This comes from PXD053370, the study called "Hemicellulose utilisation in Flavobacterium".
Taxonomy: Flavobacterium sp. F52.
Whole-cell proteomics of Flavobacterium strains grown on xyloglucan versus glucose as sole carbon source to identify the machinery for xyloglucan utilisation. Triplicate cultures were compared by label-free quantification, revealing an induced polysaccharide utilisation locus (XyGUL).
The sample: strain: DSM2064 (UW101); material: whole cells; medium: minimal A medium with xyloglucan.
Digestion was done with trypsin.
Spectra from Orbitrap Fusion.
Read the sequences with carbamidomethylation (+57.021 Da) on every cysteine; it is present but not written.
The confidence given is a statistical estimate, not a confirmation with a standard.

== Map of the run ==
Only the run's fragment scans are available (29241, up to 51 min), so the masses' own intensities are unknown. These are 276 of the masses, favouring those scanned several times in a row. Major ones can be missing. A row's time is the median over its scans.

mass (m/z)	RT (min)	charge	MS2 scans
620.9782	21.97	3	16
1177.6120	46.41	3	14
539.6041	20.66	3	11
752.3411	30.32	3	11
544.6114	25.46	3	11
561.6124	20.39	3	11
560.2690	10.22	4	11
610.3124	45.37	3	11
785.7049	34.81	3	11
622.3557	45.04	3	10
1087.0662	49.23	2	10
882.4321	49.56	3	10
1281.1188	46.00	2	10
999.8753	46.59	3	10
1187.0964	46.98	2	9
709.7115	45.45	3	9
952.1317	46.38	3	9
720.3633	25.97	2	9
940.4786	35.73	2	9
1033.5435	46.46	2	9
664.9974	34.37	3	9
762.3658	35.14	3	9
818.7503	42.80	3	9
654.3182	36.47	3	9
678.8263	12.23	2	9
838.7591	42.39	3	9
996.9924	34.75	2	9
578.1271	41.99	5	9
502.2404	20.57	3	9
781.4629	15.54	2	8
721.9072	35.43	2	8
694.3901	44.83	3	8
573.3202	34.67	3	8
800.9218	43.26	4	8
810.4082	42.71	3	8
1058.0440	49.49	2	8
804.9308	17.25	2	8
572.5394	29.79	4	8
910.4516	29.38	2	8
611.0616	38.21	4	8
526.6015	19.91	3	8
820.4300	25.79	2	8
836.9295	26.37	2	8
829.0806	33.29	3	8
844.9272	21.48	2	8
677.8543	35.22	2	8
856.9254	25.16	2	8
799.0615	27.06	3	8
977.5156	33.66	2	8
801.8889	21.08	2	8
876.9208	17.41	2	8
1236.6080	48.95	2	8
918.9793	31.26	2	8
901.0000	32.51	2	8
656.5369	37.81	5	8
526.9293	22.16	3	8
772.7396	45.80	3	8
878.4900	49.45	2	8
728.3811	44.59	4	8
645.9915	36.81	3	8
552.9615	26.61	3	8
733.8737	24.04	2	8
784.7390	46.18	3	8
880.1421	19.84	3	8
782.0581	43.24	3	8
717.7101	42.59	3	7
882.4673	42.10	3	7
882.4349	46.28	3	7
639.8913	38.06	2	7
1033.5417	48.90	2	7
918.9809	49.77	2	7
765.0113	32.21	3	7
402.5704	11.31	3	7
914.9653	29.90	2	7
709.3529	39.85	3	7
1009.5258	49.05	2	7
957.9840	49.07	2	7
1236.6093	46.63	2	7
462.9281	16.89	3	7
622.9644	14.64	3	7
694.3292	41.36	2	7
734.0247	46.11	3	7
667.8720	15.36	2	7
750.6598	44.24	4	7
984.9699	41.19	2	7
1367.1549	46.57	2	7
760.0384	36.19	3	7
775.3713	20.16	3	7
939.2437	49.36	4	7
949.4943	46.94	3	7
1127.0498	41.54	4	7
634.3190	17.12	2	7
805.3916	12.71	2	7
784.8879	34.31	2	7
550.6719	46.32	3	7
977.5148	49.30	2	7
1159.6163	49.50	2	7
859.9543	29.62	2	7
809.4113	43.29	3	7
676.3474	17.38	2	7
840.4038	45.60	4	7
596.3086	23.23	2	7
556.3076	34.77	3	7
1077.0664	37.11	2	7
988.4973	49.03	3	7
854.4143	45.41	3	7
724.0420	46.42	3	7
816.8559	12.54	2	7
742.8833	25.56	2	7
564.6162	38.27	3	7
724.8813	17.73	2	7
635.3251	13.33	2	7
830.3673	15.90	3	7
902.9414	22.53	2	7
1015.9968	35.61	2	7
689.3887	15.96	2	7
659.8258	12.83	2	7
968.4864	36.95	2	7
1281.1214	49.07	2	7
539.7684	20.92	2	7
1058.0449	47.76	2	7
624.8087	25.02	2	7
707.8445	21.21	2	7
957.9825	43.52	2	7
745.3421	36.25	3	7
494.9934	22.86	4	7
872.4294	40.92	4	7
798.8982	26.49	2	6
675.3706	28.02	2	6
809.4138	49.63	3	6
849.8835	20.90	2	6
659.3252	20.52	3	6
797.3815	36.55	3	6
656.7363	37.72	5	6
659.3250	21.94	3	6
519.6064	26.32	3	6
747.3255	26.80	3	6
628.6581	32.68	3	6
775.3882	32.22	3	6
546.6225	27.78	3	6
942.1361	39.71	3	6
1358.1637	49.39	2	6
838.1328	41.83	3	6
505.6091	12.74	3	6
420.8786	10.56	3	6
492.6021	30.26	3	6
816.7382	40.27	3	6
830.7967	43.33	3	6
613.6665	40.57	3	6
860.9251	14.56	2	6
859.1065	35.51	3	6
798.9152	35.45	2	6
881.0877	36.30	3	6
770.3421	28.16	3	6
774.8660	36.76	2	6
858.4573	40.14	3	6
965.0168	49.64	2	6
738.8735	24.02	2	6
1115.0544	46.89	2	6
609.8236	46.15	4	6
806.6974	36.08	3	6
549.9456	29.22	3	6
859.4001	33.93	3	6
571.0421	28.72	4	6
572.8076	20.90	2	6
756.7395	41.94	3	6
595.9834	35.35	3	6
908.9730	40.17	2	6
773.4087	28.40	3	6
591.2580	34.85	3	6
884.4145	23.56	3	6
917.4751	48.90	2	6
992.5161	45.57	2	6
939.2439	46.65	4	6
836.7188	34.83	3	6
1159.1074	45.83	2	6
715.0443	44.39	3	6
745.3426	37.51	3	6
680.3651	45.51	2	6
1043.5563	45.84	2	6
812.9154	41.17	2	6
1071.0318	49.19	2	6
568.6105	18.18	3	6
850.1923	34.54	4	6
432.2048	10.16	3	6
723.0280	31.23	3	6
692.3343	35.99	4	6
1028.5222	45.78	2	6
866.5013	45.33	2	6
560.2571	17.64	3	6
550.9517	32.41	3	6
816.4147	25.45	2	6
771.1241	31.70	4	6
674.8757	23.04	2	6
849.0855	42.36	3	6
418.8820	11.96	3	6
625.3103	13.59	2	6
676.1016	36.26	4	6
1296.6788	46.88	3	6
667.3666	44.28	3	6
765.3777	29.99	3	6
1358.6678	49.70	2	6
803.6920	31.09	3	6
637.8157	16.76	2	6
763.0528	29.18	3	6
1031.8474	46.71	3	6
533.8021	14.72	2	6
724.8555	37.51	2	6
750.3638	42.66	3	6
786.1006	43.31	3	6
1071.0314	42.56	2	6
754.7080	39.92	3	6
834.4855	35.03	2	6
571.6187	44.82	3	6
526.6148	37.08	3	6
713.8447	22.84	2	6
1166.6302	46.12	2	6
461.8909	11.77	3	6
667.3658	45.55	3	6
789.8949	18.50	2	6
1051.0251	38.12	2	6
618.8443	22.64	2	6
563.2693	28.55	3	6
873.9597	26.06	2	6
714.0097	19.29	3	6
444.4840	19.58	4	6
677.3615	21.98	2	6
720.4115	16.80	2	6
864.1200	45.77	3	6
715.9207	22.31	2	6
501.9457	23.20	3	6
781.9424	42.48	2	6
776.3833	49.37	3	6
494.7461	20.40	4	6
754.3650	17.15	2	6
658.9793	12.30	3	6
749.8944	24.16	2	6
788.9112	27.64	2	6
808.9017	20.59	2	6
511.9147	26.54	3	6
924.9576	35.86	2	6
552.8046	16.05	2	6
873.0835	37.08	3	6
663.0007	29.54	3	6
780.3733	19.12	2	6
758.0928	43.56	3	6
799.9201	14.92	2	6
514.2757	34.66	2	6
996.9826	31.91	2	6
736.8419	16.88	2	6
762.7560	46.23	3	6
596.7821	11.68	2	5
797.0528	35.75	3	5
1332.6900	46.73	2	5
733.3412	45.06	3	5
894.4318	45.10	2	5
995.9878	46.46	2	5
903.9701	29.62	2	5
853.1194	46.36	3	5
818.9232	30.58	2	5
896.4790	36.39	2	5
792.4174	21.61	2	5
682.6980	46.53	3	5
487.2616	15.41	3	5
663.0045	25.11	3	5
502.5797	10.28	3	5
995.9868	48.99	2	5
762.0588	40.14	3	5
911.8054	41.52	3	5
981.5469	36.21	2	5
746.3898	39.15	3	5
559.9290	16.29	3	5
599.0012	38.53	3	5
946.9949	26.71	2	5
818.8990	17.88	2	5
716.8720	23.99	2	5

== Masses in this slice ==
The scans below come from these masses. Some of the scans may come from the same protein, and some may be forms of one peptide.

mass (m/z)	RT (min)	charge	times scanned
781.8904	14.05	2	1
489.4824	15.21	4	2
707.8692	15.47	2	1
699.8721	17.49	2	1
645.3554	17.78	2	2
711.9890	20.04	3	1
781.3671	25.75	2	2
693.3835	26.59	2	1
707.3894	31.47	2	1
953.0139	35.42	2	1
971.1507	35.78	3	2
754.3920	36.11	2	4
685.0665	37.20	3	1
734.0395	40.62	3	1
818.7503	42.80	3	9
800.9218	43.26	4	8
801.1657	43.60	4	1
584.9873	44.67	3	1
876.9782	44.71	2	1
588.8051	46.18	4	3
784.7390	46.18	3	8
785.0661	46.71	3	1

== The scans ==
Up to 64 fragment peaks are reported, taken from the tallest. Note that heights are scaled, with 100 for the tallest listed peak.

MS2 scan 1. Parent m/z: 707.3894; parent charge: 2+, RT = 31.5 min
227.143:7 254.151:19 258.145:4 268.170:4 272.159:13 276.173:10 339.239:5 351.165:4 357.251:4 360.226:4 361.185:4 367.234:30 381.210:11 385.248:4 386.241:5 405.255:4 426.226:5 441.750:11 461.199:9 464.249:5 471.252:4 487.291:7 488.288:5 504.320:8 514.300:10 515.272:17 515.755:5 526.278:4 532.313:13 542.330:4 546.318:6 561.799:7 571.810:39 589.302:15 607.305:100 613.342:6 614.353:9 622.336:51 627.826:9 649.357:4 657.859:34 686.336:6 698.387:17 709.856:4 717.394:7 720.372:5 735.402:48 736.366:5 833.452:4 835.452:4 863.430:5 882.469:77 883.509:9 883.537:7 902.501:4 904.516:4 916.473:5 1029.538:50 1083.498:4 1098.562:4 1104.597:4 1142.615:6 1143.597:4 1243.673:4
ID: VATLFFKPEAYK (0.99)
Fragment annotation:
ion	m/z
y(3)	381.21
y(5)	607.31
y(6)	735.40
y(7)	882.47
y(8)	1029.54
y(8)^2+	515.27
y(9)	1142.62
y(9)^2+	571.81
y(10)	1243.67
y(10)^2+	622.34
y(11)^2+	657.86
b(3)	272.16
b(4)	385.25
b(5)	532.31
b(8)	904.52
b(10)	1104.60
y(5)-H2O	589.30
y(6)-H2O	717.39
y(10)-H2O^2+	613.34
y(11)-NH3^2+	649.36
b(3)-H2O	254.15
b(4)-H2O	367.23
b(5)-H2O	514.30
a(4)	357.25
a(5)	504.32
prec-H2O^2+	698.39
internal-PEAY	461.20

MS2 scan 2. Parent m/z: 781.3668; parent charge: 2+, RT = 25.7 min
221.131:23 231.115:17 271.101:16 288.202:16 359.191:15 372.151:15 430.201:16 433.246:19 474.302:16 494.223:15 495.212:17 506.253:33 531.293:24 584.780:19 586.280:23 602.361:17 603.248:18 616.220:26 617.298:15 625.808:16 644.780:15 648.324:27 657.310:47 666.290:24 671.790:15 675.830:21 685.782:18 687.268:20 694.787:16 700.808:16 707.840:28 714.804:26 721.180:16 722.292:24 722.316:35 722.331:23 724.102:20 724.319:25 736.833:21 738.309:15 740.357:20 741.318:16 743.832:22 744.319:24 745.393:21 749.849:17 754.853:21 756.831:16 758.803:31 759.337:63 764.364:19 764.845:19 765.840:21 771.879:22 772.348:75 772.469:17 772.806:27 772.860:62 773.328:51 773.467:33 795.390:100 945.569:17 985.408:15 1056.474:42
ID: FTSGINM[Oxidation]TYQDIR (0.99)
Fragment annotation:
ion	m/z
y(2)	288.20
y(4)	531.29
y(6)	795.39
y(8)	1056.47
y(11)^2+	657.31
y(12)^2+	707.84
b(5)	506.25
y(12)-CH4SO^2+	675.83
b(2)-H2O	231.12
a(2)	221.13
prec-NH3^2+	772.86
internal-TSGI	359.19
Apparently also in the isolation window: ADNADEATGIQIVSR, charge 2, m/z 780.38; its peaks: b(4) 372.15, y(4) 474.30, y(5) 602.36, b(6) 616.22, y(7) 772.47

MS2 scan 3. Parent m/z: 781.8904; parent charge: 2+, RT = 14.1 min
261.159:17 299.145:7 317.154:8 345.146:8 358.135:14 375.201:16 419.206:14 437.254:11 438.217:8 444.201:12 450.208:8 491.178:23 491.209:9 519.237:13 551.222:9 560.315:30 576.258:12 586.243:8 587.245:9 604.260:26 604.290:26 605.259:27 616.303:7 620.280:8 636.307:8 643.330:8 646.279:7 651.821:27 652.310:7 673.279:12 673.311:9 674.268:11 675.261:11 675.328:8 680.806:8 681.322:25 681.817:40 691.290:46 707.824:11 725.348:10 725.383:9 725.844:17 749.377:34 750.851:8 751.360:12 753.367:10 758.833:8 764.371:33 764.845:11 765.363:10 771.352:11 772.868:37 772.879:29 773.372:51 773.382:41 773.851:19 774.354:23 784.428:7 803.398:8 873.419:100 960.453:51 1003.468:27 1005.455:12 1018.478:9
ID: LFGGGKPNATTEENK (0.99)
Fragment annotation:
ion	m/z
y(4)	519.24
y(5)	620.28
y(9)	1003.47
y(14)^2+	725.35
b(2)	261.16
b(4)	375.20
b(6)	560.32
b(13)^2+	651.82
y(7)-H2O	774.35
prec-H2O^2+	772.88
prec-NH3^2+	773.38
y(14)^2+ isotope	725.84
Apparently also in the isolation window: NSSSDISPTAGQM[Oxidation]PR, charge 2, m/z 782.35; its peaks: y(3) 419.21, b(7) 691.29, y(8) 873.42, y(9) 960.45

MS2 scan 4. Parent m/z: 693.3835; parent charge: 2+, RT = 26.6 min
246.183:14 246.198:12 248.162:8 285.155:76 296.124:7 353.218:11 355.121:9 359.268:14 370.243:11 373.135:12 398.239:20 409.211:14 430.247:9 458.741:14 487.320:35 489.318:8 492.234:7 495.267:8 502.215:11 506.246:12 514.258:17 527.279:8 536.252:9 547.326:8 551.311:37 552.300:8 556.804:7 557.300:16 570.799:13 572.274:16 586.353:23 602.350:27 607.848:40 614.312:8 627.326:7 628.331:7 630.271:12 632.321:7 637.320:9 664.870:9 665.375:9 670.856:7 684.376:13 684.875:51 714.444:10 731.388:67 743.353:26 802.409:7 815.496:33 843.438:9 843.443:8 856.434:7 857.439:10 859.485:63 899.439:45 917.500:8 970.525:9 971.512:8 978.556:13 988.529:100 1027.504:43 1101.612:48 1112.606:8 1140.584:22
ID: unassigned

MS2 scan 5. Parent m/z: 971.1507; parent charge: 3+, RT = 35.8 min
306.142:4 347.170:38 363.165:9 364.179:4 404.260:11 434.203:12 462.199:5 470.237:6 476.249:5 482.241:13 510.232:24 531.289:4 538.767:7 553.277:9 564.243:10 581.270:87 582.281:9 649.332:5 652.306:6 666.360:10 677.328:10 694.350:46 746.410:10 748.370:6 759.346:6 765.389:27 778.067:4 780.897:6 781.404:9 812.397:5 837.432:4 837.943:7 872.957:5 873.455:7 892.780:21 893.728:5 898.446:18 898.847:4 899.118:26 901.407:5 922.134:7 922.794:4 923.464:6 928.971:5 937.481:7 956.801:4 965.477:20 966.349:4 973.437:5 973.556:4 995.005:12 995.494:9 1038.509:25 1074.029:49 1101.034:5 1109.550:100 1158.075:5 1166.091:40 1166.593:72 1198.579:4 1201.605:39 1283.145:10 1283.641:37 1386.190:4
ID: FAQYAIAASDEAIKDAGLTNDNIDKTR (0.99)
Fragment annotation:
ion	m/z
y(3)	404.26
y(6)	746.41
y(9)^2+	538.77
y(14)^2+	780.90
y(15)^2+	837.43
y(16)^2+	872.96
y(17)^2+	937.48
y(18)^2+	995.01
y(20)^2+	1074.03
y(21)^2+	1109.55
y(22)^2+	1166.09
y(23)^2+	1201.61
y(24)^2+	1283.15
y(25)^3+	898.45
b(3)	347.17
b(4)	510.23
b(5)	581.27
b(6)	694.35
b(7)	765.39
b(9)	923.46
y(17)-NH3^2+	928.97
y(21)-NH3^2+	1101.03
b(5)-NH3	564.24
b(6)-NH3	677.33
b(7)-NH3	748.37
a(4)	482.24
a(5)	553.28
a(6)	666.36
prec-NH3^3+	965.48
internal-AQY	363.17
internal-AQYA	434.20
internal-QYAI	476.25
y(14)^2+ isotope	781.40
y(16)^2+ isotope	873.46
y(22)^2+ isotope	1166.59

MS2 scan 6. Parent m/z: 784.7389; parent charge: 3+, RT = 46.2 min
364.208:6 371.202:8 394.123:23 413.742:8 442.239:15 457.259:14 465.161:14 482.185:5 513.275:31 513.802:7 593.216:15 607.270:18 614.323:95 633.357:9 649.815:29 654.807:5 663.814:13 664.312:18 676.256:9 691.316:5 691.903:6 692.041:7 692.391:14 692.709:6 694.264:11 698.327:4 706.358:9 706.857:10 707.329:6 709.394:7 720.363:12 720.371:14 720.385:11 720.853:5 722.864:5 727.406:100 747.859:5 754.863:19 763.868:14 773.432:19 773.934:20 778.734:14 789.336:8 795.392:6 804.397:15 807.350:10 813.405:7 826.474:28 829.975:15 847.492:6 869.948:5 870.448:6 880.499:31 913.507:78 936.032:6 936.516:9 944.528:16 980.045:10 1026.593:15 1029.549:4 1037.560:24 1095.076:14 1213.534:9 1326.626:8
ID: YDDAQTIYKDLLSVLTAASHK (0.99)
Fragment annotation:
ion	m/z
y(3)	371.20
y(4)	442.24
y(5)	513.28
y(6)	614.32
y(7)	727.41
y(7)^2+	364.21
y(8)	826.47
y(8)^2+	413.74
y(9)	913.51
y(9)^2+	457.26
y(10)	1026.59
y(10)^2+	513.80
y(13)^2+	691.90
y(14)^2+	773.43
y(15)^2+	829.98
y(16)^2+	880.50
y(17)^2+	944.53
y(18)^2+	980.05
y(19)^2+	1037.56
y(19)^3+	692.04
y(20)^2+	1095.08
b(3)	394.12
b(4)	465.16
b(5)	593.22
b(6)	694.26
b(7)	807.35
b(10)	1213.53
b(10)^2+	607.27
b(11)	1326.63
b(11)^2+	663.81
b(12)^2+	720.36
b(13)^2+	763.87
b(14)^2+	813.41
b(15)^2+	869.95
y(7)-H2O	709.39
b(6)-H2O	676.26
b(7)-H2O	789.34
b(11)-H2O^2+	654.81
b(13)-H2O^2+	754.86
b(14)-H2O^2+	804.40
prec-H2O^3+	778.73
b(11)^2+ isotope	664.31
y(14)^2+ isotope	773.93
b(15)^2+ isotope	870.45

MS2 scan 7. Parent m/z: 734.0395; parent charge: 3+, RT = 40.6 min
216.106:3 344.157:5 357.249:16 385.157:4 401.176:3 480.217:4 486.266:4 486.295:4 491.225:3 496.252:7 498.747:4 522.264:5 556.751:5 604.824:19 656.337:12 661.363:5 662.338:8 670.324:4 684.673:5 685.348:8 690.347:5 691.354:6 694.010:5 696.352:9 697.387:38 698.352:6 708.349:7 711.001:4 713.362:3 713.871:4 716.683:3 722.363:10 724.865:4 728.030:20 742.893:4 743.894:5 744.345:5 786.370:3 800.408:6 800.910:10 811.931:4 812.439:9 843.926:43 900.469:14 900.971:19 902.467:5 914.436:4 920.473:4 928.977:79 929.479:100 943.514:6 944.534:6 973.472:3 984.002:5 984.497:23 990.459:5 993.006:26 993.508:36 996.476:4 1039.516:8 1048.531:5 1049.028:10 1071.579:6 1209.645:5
ID: NTQGLSDYLHQVFPNEPLK (0.99)
Fragment annotation:
ion	m/z
y(3)	357.25
y(4)	486.30
y(6)	697.39
y(8)	943.51
y(9)	1071.58
y(10)^2+	604.82
y(11)^2+	661.36
y(12)^2+	742.89
y(13)^2+	800.41
y(14)^2+	843.93
y(15)^2+	900.47
y(16)^2+	928.98
y(17)^2+	993.01
y(17)^3+	662.34
b(3)	344.16
b(4)	401.18
y(16)-NH3^2+	920.47
y(17)-H2O^2+	984.00
y(17)-NH3^2+	984.50
b(5)-H2O	496.25
b(10)-NH3^2+	556.75
b(12)-NH3^2+	670.32
prec-H2O^3+	728.03
y(13)^2+ isotope	800.91
y(15)^2+ isotope	900.97
y(16)^2+ isotope	929.48
y(17)^2+ isotope	993.51

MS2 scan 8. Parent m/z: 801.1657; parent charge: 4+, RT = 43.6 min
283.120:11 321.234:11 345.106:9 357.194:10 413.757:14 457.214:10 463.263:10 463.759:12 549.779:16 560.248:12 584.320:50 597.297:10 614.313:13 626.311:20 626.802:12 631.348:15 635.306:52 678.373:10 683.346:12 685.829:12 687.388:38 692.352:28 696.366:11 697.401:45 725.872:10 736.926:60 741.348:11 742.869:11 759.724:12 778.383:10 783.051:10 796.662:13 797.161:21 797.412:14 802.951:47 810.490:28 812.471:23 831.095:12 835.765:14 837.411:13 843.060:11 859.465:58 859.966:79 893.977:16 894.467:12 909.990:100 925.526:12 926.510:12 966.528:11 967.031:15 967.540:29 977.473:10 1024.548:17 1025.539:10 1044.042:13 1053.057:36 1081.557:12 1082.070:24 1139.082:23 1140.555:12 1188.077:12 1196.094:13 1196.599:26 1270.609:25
ID: unidentified

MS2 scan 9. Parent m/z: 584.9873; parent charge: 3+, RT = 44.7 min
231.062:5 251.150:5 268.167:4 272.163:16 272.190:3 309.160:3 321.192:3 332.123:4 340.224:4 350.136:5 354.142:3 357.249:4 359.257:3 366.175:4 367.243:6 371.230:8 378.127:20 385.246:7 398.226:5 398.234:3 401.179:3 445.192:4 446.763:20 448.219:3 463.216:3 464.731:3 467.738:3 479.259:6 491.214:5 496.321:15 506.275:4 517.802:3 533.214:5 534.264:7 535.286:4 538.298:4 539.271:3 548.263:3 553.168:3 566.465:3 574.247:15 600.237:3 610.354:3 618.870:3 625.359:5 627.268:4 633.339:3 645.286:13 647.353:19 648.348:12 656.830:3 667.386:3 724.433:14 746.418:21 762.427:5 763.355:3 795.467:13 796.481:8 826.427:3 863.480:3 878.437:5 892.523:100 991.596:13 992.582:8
ID: DDFLTAVVPAVEHLVK (0.99)
Fragment annotation:
ion	m/z
y(3)	359.26
y(4)	496.32
y(5)	625.36
y(6)	724.43
y(7)	795.47
y(7)^2+	398.23
y(8)	892.52
y(8)^2+	446.76
y(9)	991.60
b(2)	231.06
b(3)	378.13
b(4)	491.21
b(5)-H2O	574.25
b(6)-H2O	645.29
a(3)	350.14
a(4)	463.22
internal-HL	251.15
internal-VEH	366.18
internal-TAVV	371.23
internal-VEHL	479.26
internal-PAVEH	534.26

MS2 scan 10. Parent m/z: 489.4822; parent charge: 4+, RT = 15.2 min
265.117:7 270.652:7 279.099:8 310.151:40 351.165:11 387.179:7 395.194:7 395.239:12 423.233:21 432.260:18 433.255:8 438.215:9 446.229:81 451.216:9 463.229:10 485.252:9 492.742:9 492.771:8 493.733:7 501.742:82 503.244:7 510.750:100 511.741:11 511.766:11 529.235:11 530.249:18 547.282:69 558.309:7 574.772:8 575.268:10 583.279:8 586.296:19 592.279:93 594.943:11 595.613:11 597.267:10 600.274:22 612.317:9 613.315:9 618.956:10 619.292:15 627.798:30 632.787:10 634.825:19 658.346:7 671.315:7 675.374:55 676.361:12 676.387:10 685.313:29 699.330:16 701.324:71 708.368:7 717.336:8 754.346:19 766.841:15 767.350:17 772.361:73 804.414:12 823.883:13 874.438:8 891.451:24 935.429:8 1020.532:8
ID: TAHLYDAYESEKDKER (0.99)
Fragment annotation:
ion	m/z
y(3)	432.26
y(4)	547.28
y(5)	675.37
y(6)	804.41
y(7)	891.45
y(7)^2+	446.23
y(8)^2+	510.75
y(9)^2+	592.28
y(9)^3+	395.19
y(10)^2+	627.80
y(11)^2+	685.31
y(12)^2+	766.84
y(14)^3+	594.94
b(3)	310.15
b(4)	423.23
b(5)	586.30
b(6)	701.32
b(6)^2+	351.17
b(7)	772.36
b(8)	935.43
y(4)-NH3	530.25
y(5)-NH3	658.35
y(7)-NH3	874.44
y(8)-H2O^2+	501.74
y(9)-H2O^2+	583.28
y(10)-NH3^2+	619.29
b(7)-H2O	754.35
a(4)	395.24
internal-YD	279.10
internal-AHLY	485.25
internal-HLYD	529.24

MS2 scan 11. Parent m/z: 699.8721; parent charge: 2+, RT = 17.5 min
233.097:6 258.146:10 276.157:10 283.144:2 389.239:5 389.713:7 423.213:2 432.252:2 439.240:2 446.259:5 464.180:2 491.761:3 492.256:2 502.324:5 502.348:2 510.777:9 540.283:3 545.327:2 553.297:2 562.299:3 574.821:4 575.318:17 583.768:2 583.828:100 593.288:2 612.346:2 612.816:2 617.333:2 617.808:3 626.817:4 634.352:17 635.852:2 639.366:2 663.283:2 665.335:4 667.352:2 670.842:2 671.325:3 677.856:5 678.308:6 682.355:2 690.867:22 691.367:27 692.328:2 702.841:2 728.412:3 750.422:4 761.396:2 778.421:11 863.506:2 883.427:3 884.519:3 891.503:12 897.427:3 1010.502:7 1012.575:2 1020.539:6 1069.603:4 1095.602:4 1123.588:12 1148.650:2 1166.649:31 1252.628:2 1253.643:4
ID: MTPGQRPELIEK (0.99)
Source protein: Glutamate synthase [NADPH] small chain (gltB_2, A0AAC9CZ13, Flavobacterium anhuiense)
Fragment annotation:
ion	m/z
y(2)	276.16
y(3)	389.24
y(4)	502.32
y(6)	728.41
y(7)	884.52
y(8)	1012.58
y(9)	1069.60
y(10)	1166.65
y(10)^2+	583.83
y(11)^2+	634.35
b(2)	233.10
b(6)	671.33
b(8)	897.43
b(9)	1010.50
b(10)	1123.59
b(10)^2+	562.30
b(11)	1252.63
b(11)^2+	626.82
y(2)-H2O	258.15
y(10)-H2O	1148.65
y(10)-H2O^2+	574.82
y(10)-NH3^2+	575.32
b(10)-H2O^2+	553.30
b(11)-H2O^2+	617.81
a(10)	1095.60
prec-H2O^2+	690.87
prec-NH3^2+	691.37
internal-PGQR	439.24
internal-PGQRPE	665.34

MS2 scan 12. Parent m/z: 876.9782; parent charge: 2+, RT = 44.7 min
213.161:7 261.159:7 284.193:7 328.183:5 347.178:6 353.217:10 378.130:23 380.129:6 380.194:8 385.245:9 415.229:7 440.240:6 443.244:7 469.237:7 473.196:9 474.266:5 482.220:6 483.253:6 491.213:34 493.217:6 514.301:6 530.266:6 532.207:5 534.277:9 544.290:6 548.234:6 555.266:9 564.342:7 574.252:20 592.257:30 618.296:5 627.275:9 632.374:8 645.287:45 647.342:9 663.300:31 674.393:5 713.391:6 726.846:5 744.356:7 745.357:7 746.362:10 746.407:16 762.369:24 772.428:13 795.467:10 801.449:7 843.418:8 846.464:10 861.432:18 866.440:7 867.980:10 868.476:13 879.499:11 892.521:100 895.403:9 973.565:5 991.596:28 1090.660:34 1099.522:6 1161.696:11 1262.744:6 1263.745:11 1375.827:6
Same neutral mass as scan 9, in a different charge state and at about the same time. Recurring here: that scan's b(3), b(4), y(7), y(8) and y(9).
ID: DDFLTAVVPAVEHLVK (0.90)
Fragment annotation:
ion	m/z
y(7)	795.47
y(8)	892.52
y(9)	991.60
y(10)	1090.66
y(11)	1161.70
y(12)	1262.74
y(13)	1375.83
b(3)	378.13
b(4)	491.21
b(5)	592.26
b(6)	663.30
b(7)	762.37
b(8)	861.43
b(4)-H2O	473.20
b(5)-H2O	574.25
b(6)-H2O	645.29
b(7)-H2O	744.36
b(8)-H2O	843.42
prec-H2O^2+	867.98
prec-NH3^2+	868.48
internal-LV	213.16
internal-FL	261.16
internal-EHL	380.19
internal-LTAV	385.25

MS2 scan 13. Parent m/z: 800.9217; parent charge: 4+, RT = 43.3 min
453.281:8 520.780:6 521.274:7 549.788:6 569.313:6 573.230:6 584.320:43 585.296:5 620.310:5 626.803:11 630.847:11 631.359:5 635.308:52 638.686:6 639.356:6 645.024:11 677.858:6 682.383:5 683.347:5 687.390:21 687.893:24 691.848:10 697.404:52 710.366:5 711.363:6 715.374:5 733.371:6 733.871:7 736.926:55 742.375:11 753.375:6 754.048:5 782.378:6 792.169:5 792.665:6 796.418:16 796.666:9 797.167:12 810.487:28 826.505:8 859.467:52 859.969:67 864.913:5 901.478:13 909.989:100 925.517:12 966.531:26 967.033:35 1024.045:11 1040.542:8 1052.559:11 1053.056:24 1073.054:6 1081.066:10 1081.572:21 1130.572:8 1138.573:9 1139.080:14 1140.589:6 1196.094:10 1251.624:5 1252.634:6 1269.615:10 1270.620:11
ID: KPLNMILDDGGDLTNMVIDRYPELVAGIK (0.99)
Fragment annotation:
ion	m/z
y(8)	826.51
y(11)^2+	630.85
y(12)^2+	687.39
y(13)^2+	736.93
y(15)^2+	859.47
y(16)^2+	909.99
y(17)^2+	966.53
y(18)^2+	1024.05
y(19)^2+	1052.56
y(20)^2+	1081.07
y(21)^2+	1138.57
y(22)^2+	1196.09
y(23)^2+	1252.63
b(4)	453.28
b(5)	584.32
b(6)	697.40
b(7)	810.49
b(8)	925.52
b(9)	1040.54
b(9)^2+	520.78
b(12)	1269.62
b(12)^2+	635.31
b(13)^2+	691.85
b(14)^2+	742.38
b(16)^2+	864.91
y(16)-NH3^2+	901.48
b(14)-H2O^2+	733.37
prec-H2O^4+	796.42
prec-NH3^4+	796.67
internal-PLNMI	569.31
y(12)^2+ isotope	687.89
b(14)-H2O^2+ isotope	733.87
y(15)^2+ isotope	859.97
y(17)^2+ isotope	967.03
y(19)^2+ isotope	1053.06
y(20)^2+ isotope	1081.57
y(21)^2+ isotope	1139.08
b(12) isotope	1270.62

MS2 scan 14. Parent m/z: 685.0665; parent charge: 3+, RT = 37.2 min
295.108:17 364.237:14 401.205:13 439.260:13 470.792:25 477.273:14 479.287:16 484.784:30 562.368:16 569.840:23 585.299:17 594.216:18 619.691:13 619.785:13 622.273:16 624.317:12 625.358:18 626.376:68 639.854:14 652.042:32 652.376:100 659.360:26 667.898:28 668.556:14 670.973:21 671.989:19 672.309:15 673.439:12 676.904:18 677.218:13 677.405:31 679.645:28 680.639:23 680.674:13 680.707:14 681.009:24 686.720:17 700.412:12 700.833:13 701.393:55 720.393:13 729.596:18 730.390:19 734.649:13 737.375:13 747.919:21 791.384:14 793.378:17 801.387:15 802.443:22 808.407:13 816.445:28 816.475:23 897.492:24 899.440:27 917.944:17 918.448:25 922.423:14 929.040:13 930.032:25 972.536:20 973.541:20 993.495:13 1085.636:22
ID: VPLLHIASHLGITPTQLSR (0.90)
Source protein: Cyclic nucleotide-binding protein (NU08_2838, A0A444VXF2, Flavobacterium anhuiense)
Fragment annotation:
ion	m/z
y(6)	701.39
y(7)	802.44
y(9)	972.54
y(10)	1085.64
y(17)^2+	929.04
y(17)^3+	619.69
y(18)^3+	652.04
b(6)	673.44
b(9)^2+	484.78
b(11)^2+	569.84
b(12)^2+	626.38
b(13)^2+	676.90
b(13)-H2O^2+	667.90
internal-LLH	364.24
y(9) isotope	973.54

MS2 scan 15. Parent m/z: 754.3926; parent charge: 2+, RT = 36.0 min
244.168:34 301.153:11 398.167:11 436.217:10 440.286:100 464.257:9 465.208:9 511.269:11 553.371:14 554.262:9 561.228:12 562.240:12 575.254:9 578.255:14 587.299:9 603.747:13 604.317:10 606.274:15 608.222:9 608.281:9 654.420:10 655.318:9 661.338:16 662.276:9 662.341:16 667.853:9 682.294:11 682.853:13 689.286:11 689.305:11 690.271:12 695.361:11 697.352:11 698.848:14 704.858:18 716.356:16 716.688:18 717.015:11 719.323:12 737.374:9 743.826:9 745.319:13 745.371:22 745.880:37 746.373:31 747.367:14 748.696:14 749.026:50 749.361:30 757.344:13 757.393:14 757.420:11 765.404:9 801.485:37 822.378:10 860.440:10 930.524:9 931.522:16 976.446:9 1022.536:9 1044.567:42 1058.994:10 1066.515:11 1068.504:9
ID: VSNYNEFTIPVPK (0.99)
Source protein: Glutamate synthase [NADPH] small chain (gltB_2, A0AAC9CZ13, Flavobacterium anhuiense)
Fragment annotation:
ion	m/z
y(2)	244.17
y(4)	440.29
y(5)	553.37
y(6)	654.42
y(7)	801.49
y(8)	930.52
y(9)	1044.57
y(10)^2+	604.32
y(11)^2+	661.34
y(12)^2+	704.86
b(3)	301.15
b(5)	578.26
b(9)	1068.50
b(5)-NH3	561.23
b(6)-H2O	689.29
b(6)-NH3	690.27
prec-NH3^2+	745.88

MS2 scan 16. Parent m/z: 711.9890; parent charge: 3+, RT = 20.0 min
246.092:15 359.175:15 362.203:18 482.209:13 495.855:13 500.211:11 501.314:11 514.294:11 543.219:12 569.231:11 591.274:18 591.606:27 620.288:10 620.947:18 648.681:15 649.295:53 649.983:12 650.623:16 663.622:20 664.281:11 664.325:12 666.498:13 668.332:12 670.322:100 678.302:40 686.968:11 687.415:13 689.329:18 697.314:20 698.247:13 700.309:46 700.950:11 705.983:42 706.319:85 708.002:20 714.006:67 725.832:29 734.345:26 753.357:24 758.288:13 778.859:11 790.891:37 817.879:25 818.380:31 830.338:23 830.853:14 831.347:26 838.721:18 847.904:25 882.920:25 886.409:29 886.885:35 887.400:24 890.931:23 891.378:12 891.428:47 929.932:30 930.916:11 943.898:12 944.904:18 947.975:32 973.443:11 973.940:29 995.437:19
ID: TSSSHEEGCDRNWLINTK (0.99)
Source protein: Glutamate synthase [NADPH] small chain (gltB_2, A0AAC9CZ13, Flavobacterium anhuiense)
Fragment annotation:
ion	m/z
y(3)	362.20
y(12)^2+	753.36
y(13)^2+	817.88
y(14)^2+	886.41
y(15)^2+	929.93
y(15)^3+	620.29
y(16)^2+	973.44
y(16)^3+	649.30
y(17)^3+	678.30
b(5)	500.21
b(7)	758.29
b(14)^2+	830.34
b(15)^2+	886.89
b(16)^2+	943.90
y(8)-NH3^2+	514.29
prec-H2O^3+	705.98
prec-NH3^3+	706.32
y(13)^2+ isotope	818.38

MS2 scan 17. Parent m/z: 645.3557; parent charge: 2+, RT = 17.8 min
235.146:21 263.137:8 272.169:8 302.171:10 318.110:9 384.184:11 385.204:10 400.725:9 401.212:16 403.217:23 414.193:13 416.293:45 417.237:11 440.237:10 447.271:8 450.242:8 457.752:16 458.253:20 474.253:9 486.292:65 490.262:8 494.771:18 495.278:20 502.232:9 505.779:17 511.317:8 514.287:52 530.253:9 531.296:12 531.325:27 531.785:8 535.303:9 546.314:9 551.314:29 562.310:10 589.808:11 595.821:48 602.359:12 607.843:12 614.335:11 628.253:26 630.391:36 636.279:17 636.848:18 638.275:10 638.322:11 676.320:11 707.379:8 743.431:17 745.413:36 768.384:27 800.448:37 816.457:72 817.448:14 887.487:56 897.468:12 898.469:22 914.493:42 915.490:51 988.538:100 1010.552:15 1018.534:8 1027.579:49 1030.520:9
ID: VYLNGEKPEIK (0.99)
Fragment annotation:
ion	m/z
y(4)	486.29
y(6)	743.43
y(7)	800.45
y(7)^2+	400.73
y(8)	914.49
y(8)^2+	457.75
y(9)	1027.58
y(9)^2+	514.29
y(10)^2+	595.82
b(2)	263.14
b(4)	490.26
b(6)	676.32
b(9)	1030.52
y(8)-NH3	897.47
y(9)-NH3	1010.55
y(9)-NH3^2+	505.78
b(5)-NH3	530.25
a(2)	235.15
prec-NH3^2+	636.85

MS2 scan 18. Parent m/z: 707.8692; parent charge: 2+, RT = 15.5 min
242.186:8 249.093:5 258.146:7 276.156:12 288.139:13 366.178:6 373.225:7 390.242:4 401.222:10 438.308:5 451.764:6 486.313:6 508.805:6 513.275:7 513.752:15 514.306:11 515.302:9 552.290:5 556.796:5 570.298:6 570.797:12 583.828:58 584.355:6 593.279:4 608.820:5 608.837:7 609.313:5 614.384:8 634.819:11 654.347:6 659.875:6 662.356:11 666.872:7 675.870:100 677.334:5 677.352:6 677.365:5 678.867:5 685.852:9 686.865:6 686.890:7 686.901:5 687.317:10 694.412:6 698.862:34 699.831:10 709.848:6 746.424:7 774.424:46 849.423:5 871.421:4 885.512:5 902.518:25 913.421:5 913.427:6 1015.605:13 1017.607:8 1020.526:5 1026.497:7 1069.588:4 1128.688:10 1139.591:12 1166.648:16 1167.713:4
Relative to scan 11, the neutral mass is about 15.99 Da heavier. The peaks in common include scan 11's y(2), y(9), y(10) and y(10)^2+. Moved by the same mass: scan 11's b(2) to 249.09, b(6) to 687.32, b(8) to 913.42, b(9) to 1026.50, b(10) to 1139.59.
ID: M[Oxidation]TPGQRPELIEK (0.99)
Source protein: Glutamate synthase [NADPH] small chain (gltB_2, A0AAC9CZ13, Flavobacterium anhuiense)
Fragment annotation:
ion	m/z
y(2)	276.16
y(9)	1069.59
y(10)	1166.65
y(10)^2+	583.83
b(2)	249.09
b(6)	687.32
b(8)	913.42
b(9)	1026.50
b(9)^2+	513.75
b(10)	1139.59
b(10)^2+	570.30
b(11)^2+	634.82
y(2)-H2O	258.15
b(8)-CH4SO	849.42
prec-CH4SO^2+	675.87
prec-H2O^2+	698.86

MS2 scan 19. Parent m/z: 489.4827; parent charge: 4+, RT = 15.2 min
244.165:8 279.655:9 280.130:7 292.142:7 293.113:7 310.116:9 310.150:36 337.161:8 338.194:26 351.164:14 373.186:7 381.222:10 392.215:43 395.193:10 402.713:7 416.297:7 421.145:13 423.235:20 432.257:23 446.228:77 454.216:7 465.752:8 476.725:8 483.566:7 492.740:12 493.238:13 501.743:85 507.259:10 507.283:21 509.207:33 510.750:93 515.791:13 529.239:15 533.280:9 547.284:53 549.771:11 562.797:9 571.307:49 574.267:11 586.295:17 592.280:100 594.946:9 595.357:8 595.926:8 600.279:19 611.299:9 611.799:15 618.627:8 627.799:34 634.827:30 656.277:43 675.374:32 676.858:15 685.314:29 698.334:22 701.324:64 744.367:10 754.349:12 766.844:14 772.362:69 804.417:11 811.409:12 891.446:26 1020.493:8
The same precursor as scan 10 and at about the same time. The peaks in common include that scan's y(7)^2+, y(8)^2+, y(9)^2+, y(9)^3+, y(10)^2+, y(11)^2+, y(12)^2+ and y(14)^3+.
ID: TAHLYDAYESEKDKER (0.99)
Fragment annotation:
ion	m/z
y(3)	432.26
y(4)	547.28
y(5)	675.37
y(5)^2+	338.19
y(6)	804.42
y(6)^2+	402.71
y(7)	891.45
y(7)^2+	446.23
y(8)	1020.49
y(8)^2+	510.75
y(9)^2+	592.28
y(9)^3+	395.19
y(10)^2+	627.80
y(11)^2+	685.31
y(12)^2+	766.84
y(14)^3+	594.95
y(15)^3+	618.63
b(3)	310.15
b(4)	423.24
b(5)	586.30
b(6)	701.32
b(6)^2+	351.16
b(7)	772.36
y(8)-H2O^2+	501.74
b(3)-H2O	292.14
b(7)-H2O	754.35
a(7)	744.37
internal-YE	293.11
internal-HLYD	529.24

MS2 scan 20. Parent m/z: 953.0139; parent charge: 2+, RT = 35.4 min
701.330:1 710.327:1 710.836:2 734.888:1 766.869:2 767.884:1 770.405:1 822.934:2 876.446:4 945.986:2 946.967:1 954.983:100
ID: FLQEGEKLDETELLIK (0.60)
Fragment annotation:
ion	m/z
y(14)^2+	822.93
b(12)^2+	710.33
b(13)^2+	766.87
b(12)-H2O^2+	701.33

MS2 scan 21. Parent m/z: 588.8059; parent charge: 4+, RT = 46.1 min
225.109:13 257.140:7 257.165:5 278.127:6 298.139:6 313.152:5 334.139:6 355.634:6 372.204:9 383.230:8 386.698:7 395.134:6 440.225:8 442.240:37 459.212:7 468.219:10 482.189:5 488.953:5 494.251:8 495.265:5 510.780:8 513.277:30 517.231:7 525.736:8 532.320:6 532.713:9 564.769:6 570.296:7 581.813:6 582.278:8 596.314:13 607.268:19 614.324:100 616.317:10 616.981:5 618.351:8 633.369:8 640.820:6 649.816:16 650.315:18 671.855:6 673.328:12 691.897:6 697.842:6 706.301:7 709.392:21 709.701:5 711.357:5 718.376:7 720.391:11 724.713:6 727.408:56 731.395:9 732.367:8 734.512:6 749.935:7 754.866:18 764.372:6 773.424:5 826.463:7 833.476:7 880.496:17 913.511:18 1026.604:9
Same neutral mass as scan 6, at another charge and at about the same time. Recurring here: scan 6's y(6), y(7), y(8), y(9), y(10), y(13)^2+, y(14)^2+ and y(16)^2+.
ID: YDDAQTIYKDLLSVLTAASHK (0.99)
Fragment annotation:
ion	m/z
y(4)	442.24
y(5)	513.28
y(5)^2+	257.14
y(6)	614.32
y(7)	727.41
y(8)	826.46
y(9)	913.51
y(10)	1026.60
y(13)^2+	691.90
y(14)^2+	773.42
y(16)^2+	880.50
b(10)^2+	607.27
y(5)-H2O	495.27
y(6)-H2O	596.31
y(7)-H2O	709.39
b(12)-H2O^2+	711.36
b(13)-H2O^2+	754.87

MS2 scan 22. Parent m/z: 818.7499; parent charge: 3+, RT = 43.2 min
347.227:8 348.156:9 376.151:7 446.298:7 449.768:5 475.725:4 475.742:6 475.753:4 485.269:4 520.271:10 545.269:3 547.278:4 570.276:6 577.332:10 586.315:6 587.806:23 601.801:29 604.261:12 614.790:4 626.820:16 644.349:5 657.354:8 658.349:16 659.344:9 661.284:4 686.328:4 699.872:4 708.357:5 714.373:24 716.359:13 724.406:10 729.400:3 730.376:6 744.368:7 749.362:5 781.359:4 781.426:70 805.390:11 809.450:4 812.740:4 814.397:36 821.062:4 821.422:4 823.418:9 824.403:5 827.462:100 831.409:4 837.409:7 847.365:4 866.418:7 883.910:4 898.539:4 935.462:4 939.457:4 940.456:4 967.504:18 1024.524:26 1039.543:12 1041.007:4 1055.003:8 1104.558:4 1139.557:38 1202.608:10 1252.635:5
ID: not identified
A peptide near this m/z would explain some peaks: KEAGVTAGLPDYINGWGFMVVTK, charge 3, m/z 818.42; its peaks: y(3) 347.23, y(4) 446.30, b(5) 485.27, b(6) 586.32, b(7) 657.35, y(6) 724.41, y(7) 781.43, b(9) 827.46, y(8) 967.50, y(9) 1024.52, b(11) 1039.54, b(12) 1202.61

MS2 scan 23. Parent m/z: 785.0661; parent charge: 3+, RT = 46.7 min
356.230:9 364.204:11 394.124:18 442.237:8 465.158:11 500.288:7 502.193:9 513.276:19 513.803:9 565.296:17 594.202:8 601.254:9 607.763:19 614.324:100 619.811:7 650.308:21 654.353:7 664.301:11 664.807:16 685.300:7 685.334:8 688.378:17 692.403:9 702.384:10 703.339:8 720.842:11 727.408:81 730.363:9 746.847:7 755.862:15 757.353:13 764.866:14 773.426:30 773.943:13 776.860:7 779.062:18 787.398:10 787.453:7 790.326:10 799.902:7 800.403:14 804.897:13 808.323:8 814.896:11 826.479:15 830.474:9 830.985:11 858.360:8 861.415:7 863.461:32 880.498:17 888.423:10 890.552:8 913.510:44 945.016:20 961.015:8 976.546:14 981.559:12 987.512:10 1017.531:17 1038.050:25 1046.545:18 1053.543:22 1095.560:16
Compared with scan 6, the neutral mass is about 0.98 Da heavier. Recurring here: that scan's y(6), y(7), y(7)^2+, y(8), y(9), y(10)^2+, y(14)^2+ and y(16)^2+. Shifted by that mass, divided by the ion's charge: that scan's b(5) to 594.20, b(7) to 808.32, b(10)^2+ to 607.76, b(11)^2+ to 664.30, b(12)^2+ to 720.84.
ID: YDDAQ[Deamidated]TIYKDLLSVLTAASHK (0.99)
Fragment annotation:
ion	m/z
y(4)	442.24
y(5)	513.28
y(6)	614.32
y(7)	727.41
y(7)^2+	364.20
y(8)	826.48
y(9)	913.51
y(10)^2+	513.80
y(14)^2+	773.43
y(16)^2+	880.50
y(17)^2+	945.02
y(19)^2+	1038.05
y(20)^2+	1095.56
b(3)	394.12
b(4)	465.16
b(5)	594.20
b(7)	808.32
b(10)^2+	607.76
b(11)^2+	664.30
b(12)^2+	720.84
b(7)-H2O	790.33
b(13)-NH3^2+	755.86
b(14)-H2O^2+	804.90
prec-H2O^3+	779.06
b(11)^2+ isotope	664.81

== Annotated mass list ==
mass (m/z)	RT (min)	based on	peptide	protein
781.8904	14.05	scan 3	LFGGGKPNATTEENK	-
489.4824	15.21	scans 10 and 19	TAHLYDAYESEKDKER	-
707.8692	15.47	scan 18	M[Oxidation]TPGQRPELIEK	Glutamate synthase [NADPH] small chain (A0AAC9CZ13)
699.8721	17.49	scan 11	MTPGQRPELIEK	Glutamate synthase [NADPH] small chain (A0AAC9CZ13)
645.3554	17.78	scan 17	VYLNGEKPEIK	-
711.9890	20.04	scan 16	TSSSHEEGCDRNWLINTK	Glutamate synthase [NADPH] small chain (A0AAC9CZ13)
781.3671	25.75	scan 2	FTSGINM[Oxidation]TYQDIR	-
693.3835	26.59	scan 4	unknown	-
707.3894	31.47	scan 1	VATLFFKPEAYK	-
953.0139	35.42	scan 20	FLQEGEKLDETELLIK (uncertain)	-
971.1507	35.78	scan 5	FAQYAIAASDEAIKDAGLTNDNIDKTR	-
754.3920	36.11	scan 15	VSNYNEFTIPVPK	Glutamate synthase [NADPH] small chain (A0AAC9CZ13)
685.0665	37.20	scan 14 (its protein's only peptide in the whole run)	VPLLHIASHLGITPTQLSR	Cyclic nucleotide-binding protein (A0A444VXF2) (rests on one peptide)
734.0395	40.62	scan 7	NTQGLSDYLHQVFPNEPLK	-
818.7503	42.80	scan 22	unknown	-
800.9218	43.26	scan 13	KPLNMILDDGGDLTNMVIDRYPELVAGIK	-
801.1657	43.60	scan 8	unknown	-
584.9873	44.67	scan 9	DDFLTAVVPAVEHLVK	-
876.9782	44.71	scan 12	DDFLTAVVPAVEHLVK	-
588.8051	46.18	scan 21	YDDAQTIYKDLLSVLTAASHK	-
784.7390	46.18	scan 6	YDDAQTIYKDLLSVLTAASHK	-
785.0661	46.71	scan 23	YDDAQ[Deamidated]TIYKDLLSVLTAASHK	-

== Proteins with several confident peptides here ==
- Scans 11, 15, 16 and 18: 3 peptides of Glutamate synthase [NADPH] small chain (gltB_2, A0AAC9CZ13, Flavobacterium anhuiense). These scans cover residues 24-36, 335-352 and 374-385 of its 484 residues.